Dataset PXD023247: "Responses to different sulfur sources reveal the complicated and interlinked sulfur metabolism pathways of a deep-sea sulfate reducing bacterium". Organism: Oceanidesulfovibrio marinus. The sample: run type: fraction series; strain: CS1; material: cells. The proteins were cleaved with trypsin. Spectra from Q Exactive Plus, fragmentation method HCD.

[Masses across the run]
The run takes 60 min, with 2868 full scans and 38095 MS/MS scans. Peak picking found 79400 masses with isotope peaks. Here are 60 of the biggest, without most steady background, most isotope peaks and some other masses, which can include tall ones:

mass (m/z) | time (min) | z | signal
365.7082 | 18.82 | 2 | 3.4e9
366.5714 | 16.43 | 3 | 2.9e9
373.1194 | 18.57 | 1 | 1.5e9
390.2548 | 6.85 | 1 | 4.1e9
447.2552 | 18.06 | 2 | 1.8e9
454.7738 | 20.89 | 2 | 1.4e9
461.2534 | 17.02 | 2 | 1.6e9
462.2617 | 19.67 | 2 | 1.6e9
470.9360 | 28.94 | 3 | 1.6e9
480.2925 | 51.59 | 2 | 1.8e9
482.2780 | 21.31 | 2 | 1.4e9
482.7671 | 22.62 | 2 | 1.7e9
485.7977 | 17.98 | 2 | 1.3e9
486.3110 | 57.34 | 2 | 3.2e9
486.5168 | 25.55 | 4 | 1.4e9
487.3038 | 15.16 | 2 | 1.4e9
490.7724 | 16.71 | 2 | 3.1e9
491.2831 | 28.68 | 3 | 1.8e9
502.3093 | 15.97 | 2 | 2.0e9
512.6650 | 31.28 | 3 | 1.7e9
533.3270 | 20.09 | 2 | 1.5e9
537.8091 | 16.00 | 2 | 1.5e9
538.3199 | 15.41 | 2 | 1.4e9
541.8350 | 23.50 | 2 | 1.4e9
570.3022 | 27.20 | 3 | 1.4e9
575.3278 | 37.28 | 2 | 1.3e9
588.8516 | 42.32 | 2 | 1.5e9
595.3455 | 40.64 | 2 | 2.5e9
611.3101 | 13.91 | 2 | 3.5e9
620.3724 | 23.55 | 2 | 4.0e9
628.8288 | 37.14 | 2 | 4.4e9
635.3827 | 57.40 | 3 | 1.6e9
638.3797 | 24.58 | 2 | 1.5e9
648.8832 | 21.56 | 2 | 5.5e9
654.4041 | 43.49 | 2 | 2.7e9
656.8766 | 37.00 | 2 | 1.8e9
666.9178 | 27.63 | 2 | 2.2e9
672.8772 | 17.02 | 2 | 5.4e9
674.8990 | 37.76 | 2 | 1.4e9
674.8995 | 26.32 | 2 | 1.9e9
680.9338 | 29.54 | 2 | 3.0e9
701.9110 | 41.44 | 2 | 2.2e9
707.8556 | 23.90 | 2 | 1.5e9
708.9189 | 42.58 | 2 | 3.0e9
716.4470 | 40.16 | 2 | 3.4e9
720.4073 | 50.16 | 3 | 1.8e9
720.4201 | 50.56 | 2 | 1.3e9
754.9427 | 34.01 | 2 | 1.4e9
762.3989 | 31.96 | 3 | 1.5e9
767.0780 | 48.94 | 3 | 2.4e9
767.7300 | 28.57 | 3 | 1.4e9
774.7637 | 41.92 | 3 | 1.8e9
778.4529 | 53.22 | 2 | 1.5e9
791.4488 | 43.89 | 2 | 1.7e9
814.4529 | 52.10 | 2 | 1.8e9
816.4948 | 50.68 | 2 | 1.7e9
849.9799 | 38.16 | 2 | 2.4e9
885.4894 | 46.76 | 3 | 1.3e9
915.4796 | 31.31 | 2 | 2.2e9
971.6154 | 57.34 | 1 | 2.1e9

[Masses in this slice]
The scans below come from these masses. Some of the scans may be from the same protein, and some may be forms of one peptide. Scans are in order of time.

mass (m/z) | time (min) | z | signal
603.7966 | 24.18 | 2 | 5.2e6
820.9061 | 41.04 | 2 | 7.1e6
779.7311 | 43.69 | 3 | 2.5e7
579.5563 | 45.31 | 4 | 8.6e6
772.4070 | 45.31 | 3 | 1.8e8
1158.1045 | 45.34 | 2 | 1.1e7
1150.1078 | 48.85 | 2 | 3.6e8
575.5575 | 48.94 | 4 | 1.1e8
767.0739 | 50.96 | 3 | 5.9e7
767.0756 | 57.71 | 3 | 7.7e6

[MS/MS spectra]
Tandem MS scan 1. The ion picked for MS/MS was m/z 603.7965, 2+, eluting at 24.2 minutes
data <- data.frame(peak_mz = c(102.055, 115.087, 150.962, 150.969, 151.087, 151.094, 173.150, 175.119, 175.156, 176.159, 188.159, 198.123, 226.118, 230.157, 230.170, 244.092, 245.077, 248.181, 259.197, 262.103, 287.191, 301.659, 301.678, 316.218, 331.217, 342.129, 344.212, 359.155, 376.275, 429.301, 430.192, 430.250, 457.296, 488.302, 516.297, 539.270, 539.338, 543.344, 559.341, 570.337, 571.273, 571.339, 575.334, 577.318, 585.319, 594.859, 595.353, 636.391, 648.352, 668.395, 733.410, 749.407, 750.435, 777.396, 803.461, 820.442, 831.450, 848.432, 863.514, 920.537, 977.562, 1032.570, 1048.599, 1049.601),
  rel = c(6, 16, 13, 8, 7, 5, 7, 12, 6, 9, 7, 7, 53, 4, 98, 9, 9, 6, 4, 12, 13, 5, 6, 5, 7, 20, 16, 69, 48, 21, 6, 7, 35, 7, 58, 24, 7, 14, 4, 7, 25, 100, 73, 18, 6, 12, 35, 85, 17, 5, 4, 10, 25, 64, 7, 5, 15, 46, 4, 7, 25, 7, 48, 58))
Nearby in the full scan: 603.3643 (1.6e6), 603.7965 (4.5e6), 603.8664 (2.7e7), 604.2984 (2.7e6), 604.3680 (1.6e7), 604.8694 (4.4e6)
Leading candidate: (tmt)-EAFAEAPQD (confidence 0.99)
From: DUF4198 domain-containing protein (DQK91_18590, A0A6P1ZCS2)
Fragment ions: {"102.055": "immonium E", "230.170": "cleaved tag", "244.092": "y2-H2O", "245.077": "y2-NH3", "262.103": "y2", "331.217": "a1", "342.129": "y3-NH3", "359.155": "y3", "430.192": "y4", "430.250": "b2", "577.318": "b3", "648.352": "b4", "749.407": "a5", "777.396": "b5", "820.442": "a6", "848.432": "b6"}

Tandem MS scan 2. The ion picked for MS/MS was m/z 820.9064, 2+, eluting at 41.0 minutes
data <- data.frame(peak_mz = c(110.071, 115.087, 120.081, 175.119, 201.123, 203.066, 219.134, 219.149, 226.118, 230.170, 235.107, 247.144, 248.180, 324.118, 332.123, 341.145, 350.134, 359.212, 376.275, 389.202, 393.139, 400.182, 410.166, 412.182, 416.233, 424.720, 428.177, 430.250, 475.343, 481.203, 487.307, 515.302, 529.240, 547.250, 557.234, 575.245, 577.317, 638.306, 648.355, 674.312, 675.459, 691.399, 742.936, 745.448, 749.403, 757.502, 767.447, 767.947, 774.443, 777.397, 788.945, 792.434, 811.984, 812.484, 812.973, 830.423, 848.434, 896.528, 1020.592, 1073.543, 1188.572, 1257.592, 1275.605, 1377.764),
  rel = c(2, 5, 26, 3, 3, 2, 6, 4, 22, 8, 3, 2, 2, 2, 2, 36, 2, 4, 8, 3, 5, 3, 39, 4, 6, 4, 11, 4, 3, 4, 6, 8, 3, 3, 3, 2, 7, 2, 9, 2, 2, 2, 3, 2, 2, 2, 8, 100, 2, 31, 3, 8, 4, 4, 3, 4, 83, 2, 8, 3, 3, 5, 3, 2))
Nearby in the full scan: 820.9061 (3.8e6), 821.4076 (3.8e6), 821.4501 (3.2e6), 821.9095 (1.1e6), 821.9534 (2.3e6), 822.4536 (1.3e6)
Compared with scan 1, the neutral mass is about 434.22 Da heavier. Recurring here: scan 1's b2, b3, b4, b5 and b6.
Leading candidate: (tmt)-EAFAEAPQDSFVT (confidence 0.99)
From: DUF4198 domain-containing protein (DQK91_18590, A0A6P1ZCS2)
Fragment ions: {"120.081": "immonium F", "201.123": "y2-H2O", "219.134": "y2", "230.170": "cleaved tag", "332.123": "int. DSF-H2O", "341.145": "int. PQD", "350.134": "int. DSF", "359.212": "b1", "412.182": "int. APQD", "428.177": "int. PQDS", "430.250": "b2", "575.245": "int. PQDSF", "577.317": "b3", "648.355": "b4", "674.312": "int. PQDSFV", "749.403": "a5", "777.397": "b5", "830.423": "b6-H2O", "848.434": "b6", "1073.543": "b8", "1188.572": "b9", "1257.592": "b10-H2O", "1275.605": "b10"}

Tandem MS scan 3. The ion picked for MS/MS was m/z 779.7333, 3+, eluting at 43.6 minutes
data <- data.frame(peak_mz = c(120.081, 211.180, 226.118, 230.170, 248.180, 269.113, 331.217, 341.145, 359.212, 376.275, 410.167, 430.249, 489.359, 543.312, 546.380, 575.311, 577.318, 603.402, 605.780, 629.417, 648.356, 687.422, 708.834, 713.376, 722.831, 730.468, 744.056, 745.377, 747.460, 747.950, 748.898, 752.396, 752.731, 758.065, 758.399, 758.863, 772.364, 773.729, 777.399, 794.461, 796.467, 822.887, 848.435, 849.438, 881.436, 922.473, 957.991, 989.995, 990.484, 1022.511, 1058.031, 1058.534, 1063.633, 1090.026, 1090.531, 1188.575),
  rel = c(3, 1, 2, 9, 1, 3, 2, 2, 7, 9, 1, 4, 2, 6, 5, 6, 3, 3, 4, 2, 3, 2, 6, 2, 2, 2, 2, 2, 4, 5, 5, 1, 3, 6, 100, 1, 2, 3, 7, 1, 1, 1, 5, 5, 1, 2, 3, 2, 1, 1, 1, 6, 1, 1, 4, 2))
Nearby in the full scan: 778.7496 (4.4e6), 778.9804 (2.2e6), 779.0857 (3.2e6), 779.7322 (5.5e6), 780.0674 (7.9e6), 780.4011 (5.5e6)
Leading candidate: unidentified

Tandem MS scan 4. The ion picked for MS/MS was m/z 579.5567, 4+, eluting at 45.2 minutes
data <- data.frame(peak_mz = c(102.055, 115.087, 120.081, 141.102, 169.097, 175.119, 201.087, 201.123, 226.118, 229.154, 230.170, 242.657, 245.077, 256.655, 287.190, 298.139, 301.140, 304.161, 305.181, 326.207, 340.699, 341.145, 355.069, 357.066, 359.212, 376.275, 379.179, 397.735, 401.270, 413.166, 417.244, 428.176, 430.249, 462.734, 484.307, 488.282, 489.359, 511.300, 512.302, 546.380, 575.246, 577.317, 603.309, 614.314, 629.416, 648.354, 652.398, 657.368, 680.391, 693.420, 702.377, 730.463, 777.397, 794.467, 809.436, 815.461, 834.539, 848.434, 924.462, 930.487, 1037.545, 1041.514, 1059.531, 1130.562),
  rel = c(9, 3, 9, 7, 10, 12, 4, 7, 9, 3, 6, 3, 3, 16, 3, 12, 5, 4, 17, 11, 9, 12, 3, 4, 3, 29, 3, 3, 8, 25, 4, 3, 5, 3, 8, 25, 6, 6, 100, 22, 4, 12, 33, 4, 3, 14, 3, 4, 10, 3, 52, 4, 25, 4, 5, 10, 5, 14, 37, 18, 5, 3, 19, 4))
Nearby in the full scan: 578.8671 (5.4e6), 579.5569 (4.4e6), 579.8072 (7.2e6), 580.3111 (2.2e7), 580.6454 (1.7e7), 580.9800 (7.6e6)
Against scan 2, this peptide measures about 674.40 Da heavier. Recurring here: scan 2's b1, b2, b3, b4, b5 and b6.
Leading candidate: (tmt)-EAFAEAPQDSFVTM(ox)GIK(tmt) (confidence 0.99)
From: DUF4198 domain-containing protein (DQK91_18590, A0A6P1ZCS2)
Fragment ions: {"102.055": "immonium E", "120.081": "immonium F", "230.170": "cleaved tag", "298.139": "int. EAP", "341.145": "int. PQD", "359.212": "b1", "376.275": "y1", "397.735": "y5^2", "428.176": "int. PQDS", "430.249": "b2", "489.359": "y2", "546.380": "y3", "575.246": "int. PQDSF", "577.317": "b3", "629.416": "y4-CH4SO", "648.354": "b4", "693.420": "y4", "730.463": "y5-CH4SO", "777.397": "b5", "794.467": "y5", "848.434": "b6"}
Likely also present: (tmt)-GPQPAEDIVDALER (3+, m/z 580.31): y1 175.119, y2 304.161, y3 417.244, y4 488.282, b3 512.302, y5 603.309, b5 680.391, y6 702.377, b6 809.436, y7 815.461, b7 924.462, y8 930.487, b8 1037.545, y9 1059.531, y10 1130.562

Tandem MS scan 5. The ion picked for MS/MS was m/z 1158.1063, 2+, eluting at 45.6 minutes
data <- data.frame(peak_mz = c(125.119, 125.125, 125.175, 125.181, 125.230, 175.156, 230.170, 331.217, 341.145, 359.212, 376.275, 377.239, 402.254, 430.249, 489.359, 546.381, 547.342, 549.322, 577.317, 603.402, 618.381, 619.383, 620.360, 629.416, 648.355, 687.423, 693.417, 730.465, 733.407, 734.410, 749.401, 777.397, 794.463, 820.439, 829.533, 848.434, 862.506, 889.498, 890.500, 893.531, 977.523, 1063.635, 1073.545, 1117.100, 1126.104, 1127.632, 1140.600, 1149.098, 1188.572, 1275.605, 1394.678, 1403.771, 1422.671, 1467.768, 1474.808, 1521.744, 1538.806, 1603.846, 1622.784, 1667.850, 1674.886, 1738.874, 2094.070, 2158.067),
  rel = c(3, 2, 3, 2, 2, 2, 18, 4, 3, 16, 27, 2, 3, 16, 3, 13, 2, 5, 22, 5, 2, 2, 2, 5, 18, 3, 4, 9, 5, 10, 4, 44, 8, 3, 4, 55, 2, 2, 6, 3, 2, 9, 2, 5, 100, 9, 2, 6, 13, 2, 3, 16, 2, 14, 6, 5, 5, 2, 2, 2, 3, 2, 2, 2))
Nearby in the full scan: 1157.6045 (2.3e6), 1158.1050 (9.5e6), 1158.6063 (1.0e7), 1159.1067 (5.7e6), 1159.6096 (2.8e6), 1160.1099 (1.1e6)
The same neutral mass as scan 4, at another charge and at about the same time. Recurring here: that scan's b4, b5, b6, y1, y2, y3, y4 and y5.
Leading candidate: (tmt)-EAFAEAPQDSFVTM(ox)GIK(tmt) (confidence 0.99)
From: DUF4198 domain-containing protein (DQK91_18590, A0A6P1ZCS2)
Fragment ions: {"230.170": "cleaved tag", "331.217": "a1", "341.145": "int. PQD", "359.212": "b1", "376.275": "y1", "402.254": "a2", "430.249": "b2", "489.359": "y2", "546.381": "y3", "549.322": "a3", "577.317": "b3", "620.360": "a4", "629.416": "y4-CH4SO", "648.355": "b4", "693.417": "y4", "730.465": "y5-CH4SO", "749.401": "a5", "777.397": "b5", "794.463": "y5", "820.439": "a6", "829.533": "y6-CH4SO", "848.434": "b6", "893.531": "y6", "1063.635": "y8-CH4SO", "1073.545": "b8", "1126.104": "prec-CH4SO^2", "1127.632": "y8", "1149.098": "prec-H2O^2", "1188.572": "b9", "1275.605": "b10", "1394.678": "a11", "1403.771": "y11-CH4SO", "1422.671": "b11", "1467.768": "y11", "1474.808": "y12-CH4SO", "1521.744": "b12", "1538.806": "y12", "1603.846": "y13-CH4SO", "1622.784": "b13", "1667.850": "y13", "1674.886": "y14-CH4SO", "1738.874": "y14"}

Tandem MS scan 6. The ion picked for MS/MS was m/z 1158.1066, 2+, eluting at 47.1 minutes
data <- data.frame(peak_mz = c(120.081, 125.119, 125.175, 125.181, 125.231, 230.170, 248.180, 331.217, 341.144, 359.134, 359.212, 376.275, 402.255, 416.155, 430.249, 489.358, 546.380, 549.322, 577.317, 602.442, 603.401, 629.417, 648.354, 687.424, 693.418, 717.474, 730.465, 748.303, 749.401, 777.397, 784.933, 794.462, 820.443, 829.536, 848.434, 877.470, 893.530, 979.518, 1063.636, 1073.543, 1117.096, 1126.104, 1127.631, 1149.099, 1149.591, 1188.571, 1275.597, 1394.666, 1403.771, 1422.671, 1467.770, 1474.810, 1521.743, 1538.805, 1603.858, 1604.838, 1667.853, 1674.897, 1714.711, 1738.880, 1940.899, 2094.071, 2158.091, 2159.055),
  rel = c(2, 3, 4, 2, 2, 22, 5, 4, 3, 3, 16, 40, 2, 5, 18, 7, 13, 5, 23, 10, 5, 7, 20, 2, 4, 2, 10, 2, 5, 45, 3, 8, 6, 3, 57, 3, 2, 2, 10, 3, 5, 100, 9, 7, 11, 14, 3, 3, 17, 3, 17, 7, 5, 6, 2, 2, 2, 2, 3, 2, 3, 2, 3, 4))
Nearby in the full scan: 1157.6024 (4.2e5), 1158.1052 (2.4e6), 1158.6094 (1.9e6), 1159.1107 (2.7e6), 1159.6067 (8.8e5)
Same precursor as scan 5, but 2 min later. The peaks in common include that scan's y4, y5, y6, y8, y11, y12, y13 and y14.
Leading candidate: (tmt)-EAFAEAPQDSFVTM(ox)GIK(tmt) (confidence 0.99)
From: DUF4198 domain-containing protein (DQK91_18590, A0A6P1ZCS2)
Fragment ions: {"120.081": "immonium F", "230.170": "cleaved tag", "331.217": "a1", "341.144": "int. PQD", "359.212": "b1", "376.275": "y1", "402.255": "a2", "430.249": "b2", "489.358": "y2", "546.380": "y3", "549.322": "a3", "577.317": "b3", "629.417": "y4-CH4SO", "648.354": "b4", "693.418": "y4", "730.465": "y5-CH4SO", "749.401": "a5", "777.397": "b5", "794.462": "y5", "820.443": "a6", "829.536": "y6-CH4SO", "848.434": "b6", "893.530": "y6", "1063.636": "y8-CH4SO", "1073.543": "b8", "1126.104": "prec-CH4SO^2", "1127.631": "y8", "1149.099": "prec-H2O^2", "1149.591": "prec-NH3^2", "1188.571": "b9", "1275.597": "b10", "1403.771": "y11-CH4SO", "1422.671": "b11", "1467.770": "y11", "1474.810": "y12-CH4SO", "1521.743": "b12", "1538.805": "y12", "1603.858": "y13-CH4SO", "1667.853": "y13", "1674.897": "y14-CH4SO", "1738.880": "y14"}

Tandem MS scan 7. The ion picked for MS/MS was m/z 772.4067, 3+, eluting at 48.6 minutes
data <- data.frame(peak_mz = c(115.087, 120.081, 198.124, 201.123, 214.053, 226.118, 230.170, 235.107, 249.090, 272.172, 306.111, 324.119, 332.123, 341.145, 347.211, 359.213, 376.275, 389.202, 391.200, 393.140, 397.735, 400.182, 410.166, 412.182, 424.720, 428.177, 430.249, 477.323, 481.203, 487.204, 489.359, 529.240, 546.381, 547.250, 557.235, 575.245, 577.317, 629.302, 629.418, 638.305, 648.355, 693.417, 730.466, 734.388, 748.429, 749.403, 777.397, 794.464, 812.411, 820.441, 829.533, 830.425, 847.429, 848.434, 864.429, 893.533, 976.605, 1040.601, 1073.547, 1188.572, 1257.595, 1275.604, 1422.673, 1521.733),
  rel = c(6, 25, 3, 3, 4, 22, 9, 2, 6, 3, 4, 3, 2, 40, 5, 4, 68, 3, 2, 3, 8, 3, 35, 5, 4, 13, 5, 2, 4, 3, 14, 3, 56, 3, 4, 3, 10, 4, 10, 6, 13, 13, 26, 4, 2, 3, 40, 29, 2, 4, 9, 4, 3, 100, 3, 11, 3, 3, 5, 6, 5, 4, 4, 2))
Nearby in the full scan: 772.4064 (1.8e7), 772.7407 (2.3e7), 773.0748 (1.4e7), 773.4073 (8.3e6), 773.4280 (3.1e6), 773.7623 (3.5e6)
The same neutral mass as scan 5, in a different charge state, but 3 min later. Shared peaks include scan 5's b11, b12, y1, y2, y3, y4, y5 and y6.
Leading candidate: (tmt)-EAFAEAPQDSFVTM(ox)GIK(tmt) (confidence 0.99)
From: DUF4198 domain-containing protein (DQK91_18590, A0A6P1ZCS2)
Fragment ions: {"120.081": "immonium F", "198.124": "int. PQ-CO", "201.123": "int. VT", "226.118": "int. PQ", "230.170": "cleaved tag", "235.107": "int. SF", "249.090": "int. TM(ox)", "306.111": "int. TM(ox)G", "341.145": "int. PQD", "347.211": "y4^2", "359.213": "b1", "376.275": "y1", "397.735": "y5^2", "412.182": "int. APQD", "428.177": "int. PQDS", "430.249": "b2", "489.359": "y2", "546.381": "y3", "575.245": "int. PQDSF", "577.317": "b3", "629.418": "y4-CH4SO", "648.355": "b4", "693.417": "y4", "730.466": "y5-CH4SO", "734.388": "y11^2", "749.403": "a5", "777.397": "b5", "794.464": "y5", "820.441": "a6", "829.533": "y6-CH4SO", "830.425": "b6-H2O", "848.434": "b6", "893.533": "y6", "976.605": "y7-CH4SO", "1040.601": "y7", "1073.547": "b8", "1188.572": "b9", "1257.595": "b10-H2O", "1275.604": "b10", "1422.673": "b11", "1521.733": "b12"}

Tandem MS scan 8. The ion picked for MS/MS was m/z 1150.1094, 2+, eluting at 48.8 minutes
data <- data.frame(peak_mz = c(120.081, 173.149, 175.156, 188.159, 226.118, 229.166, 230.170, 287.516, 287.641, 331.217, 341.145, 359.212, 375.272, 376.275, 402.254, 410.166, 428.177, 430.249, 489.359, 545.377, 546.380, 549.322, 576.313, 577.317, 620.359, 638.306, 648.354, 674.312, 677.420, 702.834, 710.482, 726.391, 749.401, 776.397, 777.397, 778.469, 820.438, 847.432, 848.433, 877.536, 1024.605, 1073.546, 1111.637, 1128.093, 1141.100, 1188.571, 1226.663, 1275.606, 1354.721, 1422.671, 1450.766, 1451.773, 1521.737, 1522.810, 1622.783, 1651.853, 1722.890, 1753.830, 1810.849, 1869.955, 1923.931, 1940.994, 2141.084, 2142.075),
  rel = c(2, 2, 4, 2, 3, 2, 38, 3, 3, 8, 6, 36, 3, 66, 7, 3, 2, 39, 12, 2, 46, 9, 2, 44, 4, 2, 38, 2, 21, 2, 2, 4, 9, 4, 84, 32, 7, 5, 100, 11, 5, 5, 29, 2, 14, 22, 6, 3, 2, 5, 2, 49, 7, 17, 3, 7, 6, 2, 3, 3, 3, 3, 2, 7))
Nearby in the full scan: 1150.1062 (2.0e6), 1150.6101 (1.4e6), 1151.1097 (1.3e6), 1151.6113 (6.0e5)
Relative to scan 4, this peptide measures about 15.99 Da lighter. The peaks in common include that scan's b2, b3, b4, b5, b6, y1, y2 and y3. Shifted by that mass: scan 4's y4 to 677.420, y5 to 778.469.
Leading candidate: (tmt)-EAFAEAPQDSFVTMGIK(tmt) (confidence 0.99)
From: DUF4198 domain-containing protein (DQK91_18590, A0A6P1ZCS2)
Fragment ions: {"120.081": "immonium F", "226.118": "int. PQ", "230.170": "cleaved tag", "331.217": "a1", "341.145": "int. PQD", "359.212": "b1", "376.275": "y1", "402.254": "a2", "428.177": "int. PQDS", "430.249": "b2", "489.359": "y2", "546.380": "y3", "549.322": "a3", "577.317": "b3", "620.359": "a4", "648.354": "b4", "674.312": "int. PQDSFV", "677.420": "y4", "726.391": "y11^2", "749.401": "a5", "777.397": "b5", "778.469": "y5", "820.438": "a6", "848.433": "b6", "877.536": "y6", "1024.605": "y7", "1073.546": "b8", "1111.637": "y8", "1141.100": "prec-H2O^2", "1188.571": "b9", "1226.663": "y9", "1275.606": "b10", "1354.721": "y10", "1422.671": "b11", "1451.773": "y11", "1521.737": "b12", "1522.810": "y12", "1622.783": "b13", "1651.853": "y13", "1722.890": "y14", "1753.830": "b14", "1810.849": "b15", "1869.955": "y15", "1923.931": "b16", "1940.994": "y16"}

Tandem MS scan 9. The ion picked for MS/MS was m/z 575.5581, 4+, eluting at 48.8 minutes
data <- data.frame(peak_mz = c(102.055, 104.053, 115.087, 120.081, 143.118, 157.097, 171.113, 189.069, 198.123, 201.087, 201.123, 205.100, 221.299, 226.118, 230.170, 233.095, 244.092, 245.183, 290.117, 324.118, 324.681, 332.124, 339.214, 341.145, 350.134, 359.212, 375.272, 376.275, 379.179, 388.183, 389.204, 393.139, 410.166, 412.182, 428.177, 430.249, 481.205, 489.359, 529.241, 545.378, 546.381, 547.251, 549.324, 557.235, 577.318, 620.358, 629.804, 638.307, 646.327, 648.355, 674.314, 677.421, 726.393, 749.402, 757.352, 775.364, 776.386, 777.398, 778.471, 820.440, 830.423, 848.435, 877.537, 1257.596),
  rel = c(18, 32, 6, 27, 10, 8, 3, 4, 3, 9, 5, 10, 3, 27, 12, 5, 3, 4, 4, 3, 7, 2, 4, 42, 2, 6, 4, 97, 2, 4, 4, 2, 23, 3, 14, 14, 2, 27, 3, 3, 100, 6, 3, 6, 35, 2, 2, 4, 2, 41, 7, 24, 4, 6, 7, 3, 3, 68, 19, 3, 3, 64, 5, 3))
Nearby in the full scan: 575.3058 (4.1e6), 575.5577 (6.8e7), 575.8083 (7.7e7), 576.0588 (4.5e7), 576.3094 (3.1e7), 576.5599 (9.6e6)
The same neutral mass as scan 8, at another charge and at about the same time. Recurring here: scan 8's b6, y1, y2, y3, y4, y5, y6 and y11^2.
Leading candidate: (tmt)-EAFAEAPQDSFVTMGIK(tmt) (confidence 0.99)
From: DUF4198 domain-containing protein (DQK91_18590, A0A6P1ZCS2)
Fragment ions: {"102.055": "immonium E", "104.053": "immonium M", "120.081": "immonium F", "143.118": "int. GI-CO", "171.113": "int. GI", "189.069": "int. MG", "198.123": "int. PQ-CO", "201.087": "int. AE", "201.123": "int. VT", "205.100": "int. TM-CO", "226.118": "int. PQ", "230.170": "cleaved tag", "233.095": "int. TM", "244.092": "int. QD", "245.183": "y2^2", "290.117": "int. TMG", "332.124": "int. DSF-H2O", "339.214": "y4^2", "341.145": "int. PQD", "350.134": "int. DSF", "359.212": "b1", "376.275": "y1", "412.182": "int. APQD", "428.177": "int. PQDS", "430.249": "b2", "489.359": "y2", "546.381": "y3", "549.324": "a3", "577.318": "b3", "620.358": "a4", "648.355": "b4", "674.314": "int. PQDSFV", "677.421": "y4", "726.393": "y11^2", "749.402": "a5", "777.398": "b5", "778.471": "y5", "820.440": "a6", "830.423": "b6-H2O", "848.435": "b6", "877.537": "y6", "1257.596": "b10-H2O"}

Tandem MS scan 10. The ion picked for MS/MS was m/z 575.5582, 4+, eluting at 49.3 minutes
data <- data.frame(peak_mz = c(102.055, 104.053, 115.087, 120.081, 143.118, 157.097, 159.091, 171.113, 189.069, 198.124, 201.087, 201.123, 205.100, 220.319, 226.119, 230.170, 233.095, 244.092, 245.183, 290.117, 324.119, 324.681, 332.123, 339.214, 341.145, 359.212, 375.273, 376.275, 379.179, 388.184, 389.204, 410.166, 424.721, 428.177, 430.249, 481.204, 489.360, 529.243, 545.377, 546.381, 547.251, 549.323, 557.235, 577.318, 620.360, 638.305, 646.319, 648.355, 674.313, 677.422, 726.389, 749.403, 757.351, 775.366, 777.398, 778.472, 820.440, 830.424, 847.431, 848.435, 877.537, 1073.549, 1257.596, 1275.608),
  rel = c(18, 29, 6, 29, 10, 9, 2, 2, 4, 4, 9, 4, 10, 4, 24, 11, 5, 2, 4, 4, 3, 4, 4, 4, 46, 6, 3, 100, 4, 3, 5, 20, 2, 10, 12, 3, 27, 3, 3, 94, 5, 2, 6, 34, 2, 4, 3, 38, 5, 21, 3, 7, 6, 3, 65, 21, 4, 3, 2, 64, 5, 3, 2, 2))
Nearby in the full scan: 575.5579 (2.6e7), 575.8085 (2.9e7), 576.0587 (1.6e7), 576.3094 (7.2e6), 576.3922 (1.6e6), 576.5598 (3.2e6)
Same precursor as scan 9. Recurring here: scan 9's y2, y2^2, y3, y4, y4^2, y5, y6 and y11^2.
Leading candidate: (tmt)-EAFAEAPQDSFVTMGIK(tmt) (confidence 0.99)
From: DUF4198 domain-containing protein (DQK91_18590, A0A6P1ZCS2)
Fragment ions: {"102.055": "immonium E", "104.053": "immonium M", "120.081": "immonium F", "143.118": "int. GI-CO", "171.113": "int. GI", "189.069": "int. MG", "198.124": "int. PQ-CO", "201.087": "int. AE", "201.123": "int. VT", "205.100": "int. TM-CO", "226.119": "int. PQ", "230.170": "cleaved tag", "233.095": "int. TM", "244.092": "int. QD", "245.183": "y2^2", "290.117": "int. TMG", "339.214": "y4^2", "341.145": "int. PQD", "359.212": "b1", "376.275": "y1", "428.177": "int. PQDS", "430.249": "b2", "489.360": "y2", "546.381": "y3", "549.323": "a3", "577.318": "b3", "620.360": "a4", "648.355": "b4", "674.313": "int. PQDSFV", "677.422": "y4", "726.389": "y11^2", "749.403": "a5", "777.398": "b5", "778.472": "y5", "820.440": "a6", "830.424": "b6-H2O", "848.435": "b6", "877.537": "y6", "1073.549": "b8", "1257.596": "b10-H2O", "1275.608": "b10"}

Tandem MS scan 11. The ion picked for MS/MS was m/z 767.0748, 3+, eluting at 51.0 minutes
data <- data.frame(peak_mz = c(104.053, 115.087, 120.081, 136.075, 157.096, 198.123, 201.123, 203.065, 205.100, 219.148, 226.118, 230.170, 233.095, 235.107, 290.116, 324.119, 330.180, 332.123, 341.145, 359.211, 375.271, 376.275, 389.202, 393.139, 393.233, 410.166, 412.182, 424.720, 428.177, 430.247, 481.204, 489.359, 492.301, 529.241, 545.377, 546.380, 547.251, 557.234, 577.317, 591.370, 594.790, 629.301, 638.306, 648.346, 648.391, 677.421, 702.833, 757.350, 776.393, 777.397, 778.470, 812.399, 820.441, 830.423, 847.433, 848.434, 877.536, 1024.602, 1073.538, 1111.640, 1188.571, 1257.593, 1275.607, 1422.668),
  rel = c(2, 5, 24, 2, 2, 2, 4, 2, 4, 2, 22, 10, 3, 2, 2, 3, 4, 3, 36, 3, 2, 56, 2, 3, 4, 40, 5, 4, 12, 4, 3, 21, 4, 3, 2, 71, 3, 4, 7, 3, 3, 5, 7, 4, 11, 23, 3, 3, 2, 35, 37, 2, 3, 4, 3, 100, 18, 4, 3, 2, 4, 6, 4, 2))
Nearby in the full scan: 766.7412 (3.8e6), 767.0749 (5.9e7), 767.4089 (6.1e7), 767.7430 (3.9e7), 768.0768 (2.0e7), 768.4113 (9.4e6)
The same neutral mass as scan 9, at another charge, but 2 min later. The peaks in common include that scan's b5, b6, y1, y2, y3, y4, y5 and y6.
Leading candidate: (tmt)-EAFAEAPQDSFVTMGIK(tmt) (confidence 0.99)
From: DUF4198 domain-containing protein (DQK91_18590, A0A6P1ZCS2)
Fragment ions: {"104.053": "immonium M", "120.081": "immonium F", "198.123": "int. PQ-CO", "201.123": "int. VT", "203.065": "int. DS", "205.100": "int. TM-CO", "226.118": "int. PQ", "230.170": "cleaved tag", "233.095": "int. TM", "235.107": "int. SF", "290.116": "int. TMG", "341.145": "int. PQD", "359.211": "b1", "376.275": "y1", "412.182": "int. APQD", "428.177": "int. PQDS", "430.247": "b2", "489.359": "y2", "546.380": "y3", "577.317": "b3", "677.421": "y4", "777.397": "b5", "778.470": "y5", "820.441": "a6", "830.423": "b6-H2O", "848.434": "b6", "877.536": "y6", "1024.602": "y7", "1073.538": "b8", "1111.640": "y8", "1188.571": "b9", "1257.593": "b10-H2O", "1275.607": "b10", "1422.668": "b11"}

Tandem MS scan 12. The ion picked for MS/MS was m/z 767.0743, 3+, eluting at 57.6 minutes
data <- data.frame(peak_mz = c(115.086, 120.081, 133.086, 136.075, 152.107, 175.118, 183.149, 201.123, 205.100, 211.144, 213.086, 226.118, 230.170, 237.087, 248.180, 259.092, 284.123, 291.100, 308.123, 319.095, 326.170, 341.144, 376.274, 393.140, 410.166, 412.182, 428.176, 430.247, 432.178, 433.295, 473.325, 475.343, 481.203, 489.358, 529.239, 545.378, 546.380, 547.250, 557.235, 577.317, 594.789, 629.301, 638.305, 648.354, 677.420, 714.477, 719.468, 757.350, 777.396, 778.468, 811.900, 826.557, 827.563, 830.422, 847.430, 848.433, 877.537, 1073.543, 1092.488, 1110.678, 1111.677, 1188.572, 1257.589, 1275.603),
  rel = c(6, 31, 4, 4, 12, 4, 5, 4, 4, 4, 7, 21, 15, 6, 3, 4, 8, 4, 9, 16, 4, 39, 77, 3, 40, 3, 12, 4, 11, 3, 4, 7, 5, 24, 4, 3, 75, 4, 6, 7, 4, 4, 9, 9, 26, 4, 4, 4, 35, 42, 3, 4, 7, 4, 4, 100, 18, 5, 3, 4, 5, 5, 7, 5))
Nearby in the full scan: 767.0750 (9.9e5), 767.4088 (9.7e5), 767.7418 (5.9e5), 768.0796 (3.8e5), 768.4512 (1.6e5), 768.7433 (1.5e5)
Same precursor as scan 11, but 7 min later. Shared peaks include that scan's b9, b10, y1, y2, y3, y4, y5 and y6.
Leading candidate: (tmt)-EAFAEAPQDSFVTMGIK(tmt) (confidence 0.99)
From: DUF4198 domain-containing protein (DQK91_18590, A0A6P1ZCS2)
Fragment ions: {"120.081": "immonium F", "201.123": "int. VT", "226.118": "int. PQ", "230.170": "cleaved tag", "341.144": "int. PQD", "376.274": "y1", "412.182": "int. APQD", "428.176": "int. PQDS", "430.247": "b2", "489.358": "y2", "546.380": "y3", "577.317": "b3", "648.354": "b4", "677.420": "y4", "777.396": "b5", "778.468": "y5", "830.422": "b6-H2O", "848.433": "b6", "877.537": "y6", "1073.543": "b8", "1188.572": "b9", "1257.589": "b10-H2O", "1275.603": "b10"}

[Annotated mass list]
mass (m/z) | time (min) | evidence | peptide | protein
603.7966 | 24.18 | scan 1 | (tmt)-EAFAEAPQD | DUF4198 domain-containing protein (A0A6P1ZCS2)
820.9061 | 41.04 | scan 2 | (tmt)-EAFAEAPQDSFVT | DUF4198 domain-containing protein (A0A6P1ZCS2)
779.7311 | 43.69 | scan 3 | unlabelled | -
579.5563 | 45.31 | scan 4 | (tmt)-EAFAEAPQDSFVTM(ox)GIK(tmt) | DUF4198 domain-containing protein (A0A6P1ZCS2)
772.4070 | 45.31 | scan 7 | (tmt)-EAFAEAPQDSFVTM(ox)GIK(tmt) | DUF4198 domain-containing protein (A0A6P1ZCS2)
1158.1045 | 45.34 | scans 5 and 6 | (tmt)-EAFAEAPQDSFVTM(ox)GIK(tmt) | DUF4198 domain-containing protein (A0A6P1ZCS2)
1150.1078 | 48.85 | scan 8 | (tmt)-EAFAEAPQDSFVTMGIK(tmt) | DUF4198 domain-containing protein (A0A6P1ZCS2)
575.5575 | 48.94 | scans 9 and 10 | (tmt)-EAFAEAPQDSFVTMGIK(tmt) | DUF4198 domain-containing protein (A0A6P1ZCS2)
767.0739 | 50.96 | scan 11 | (tmt)-EAFAEAPQDSFVTMGIK(tmt) | DUF4198 domain-containing protein (A0A6P1ZCS2)
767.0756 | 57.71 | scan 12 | (tmt)-EAFAEAPQDSFVTMGIK(tmt) | DUF4198 domain-containing protein (A0A6P1ZCS2)

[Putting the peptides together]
- Scans 1, 2, 4, 5, 6, 7, 8, 9, 10, 11 and 12: 3 peptides of DUF4198 domain-containing protein (DQK91_18590, A0A6P1ZCS2). These scans cover residues 208-224 of its 273 residues.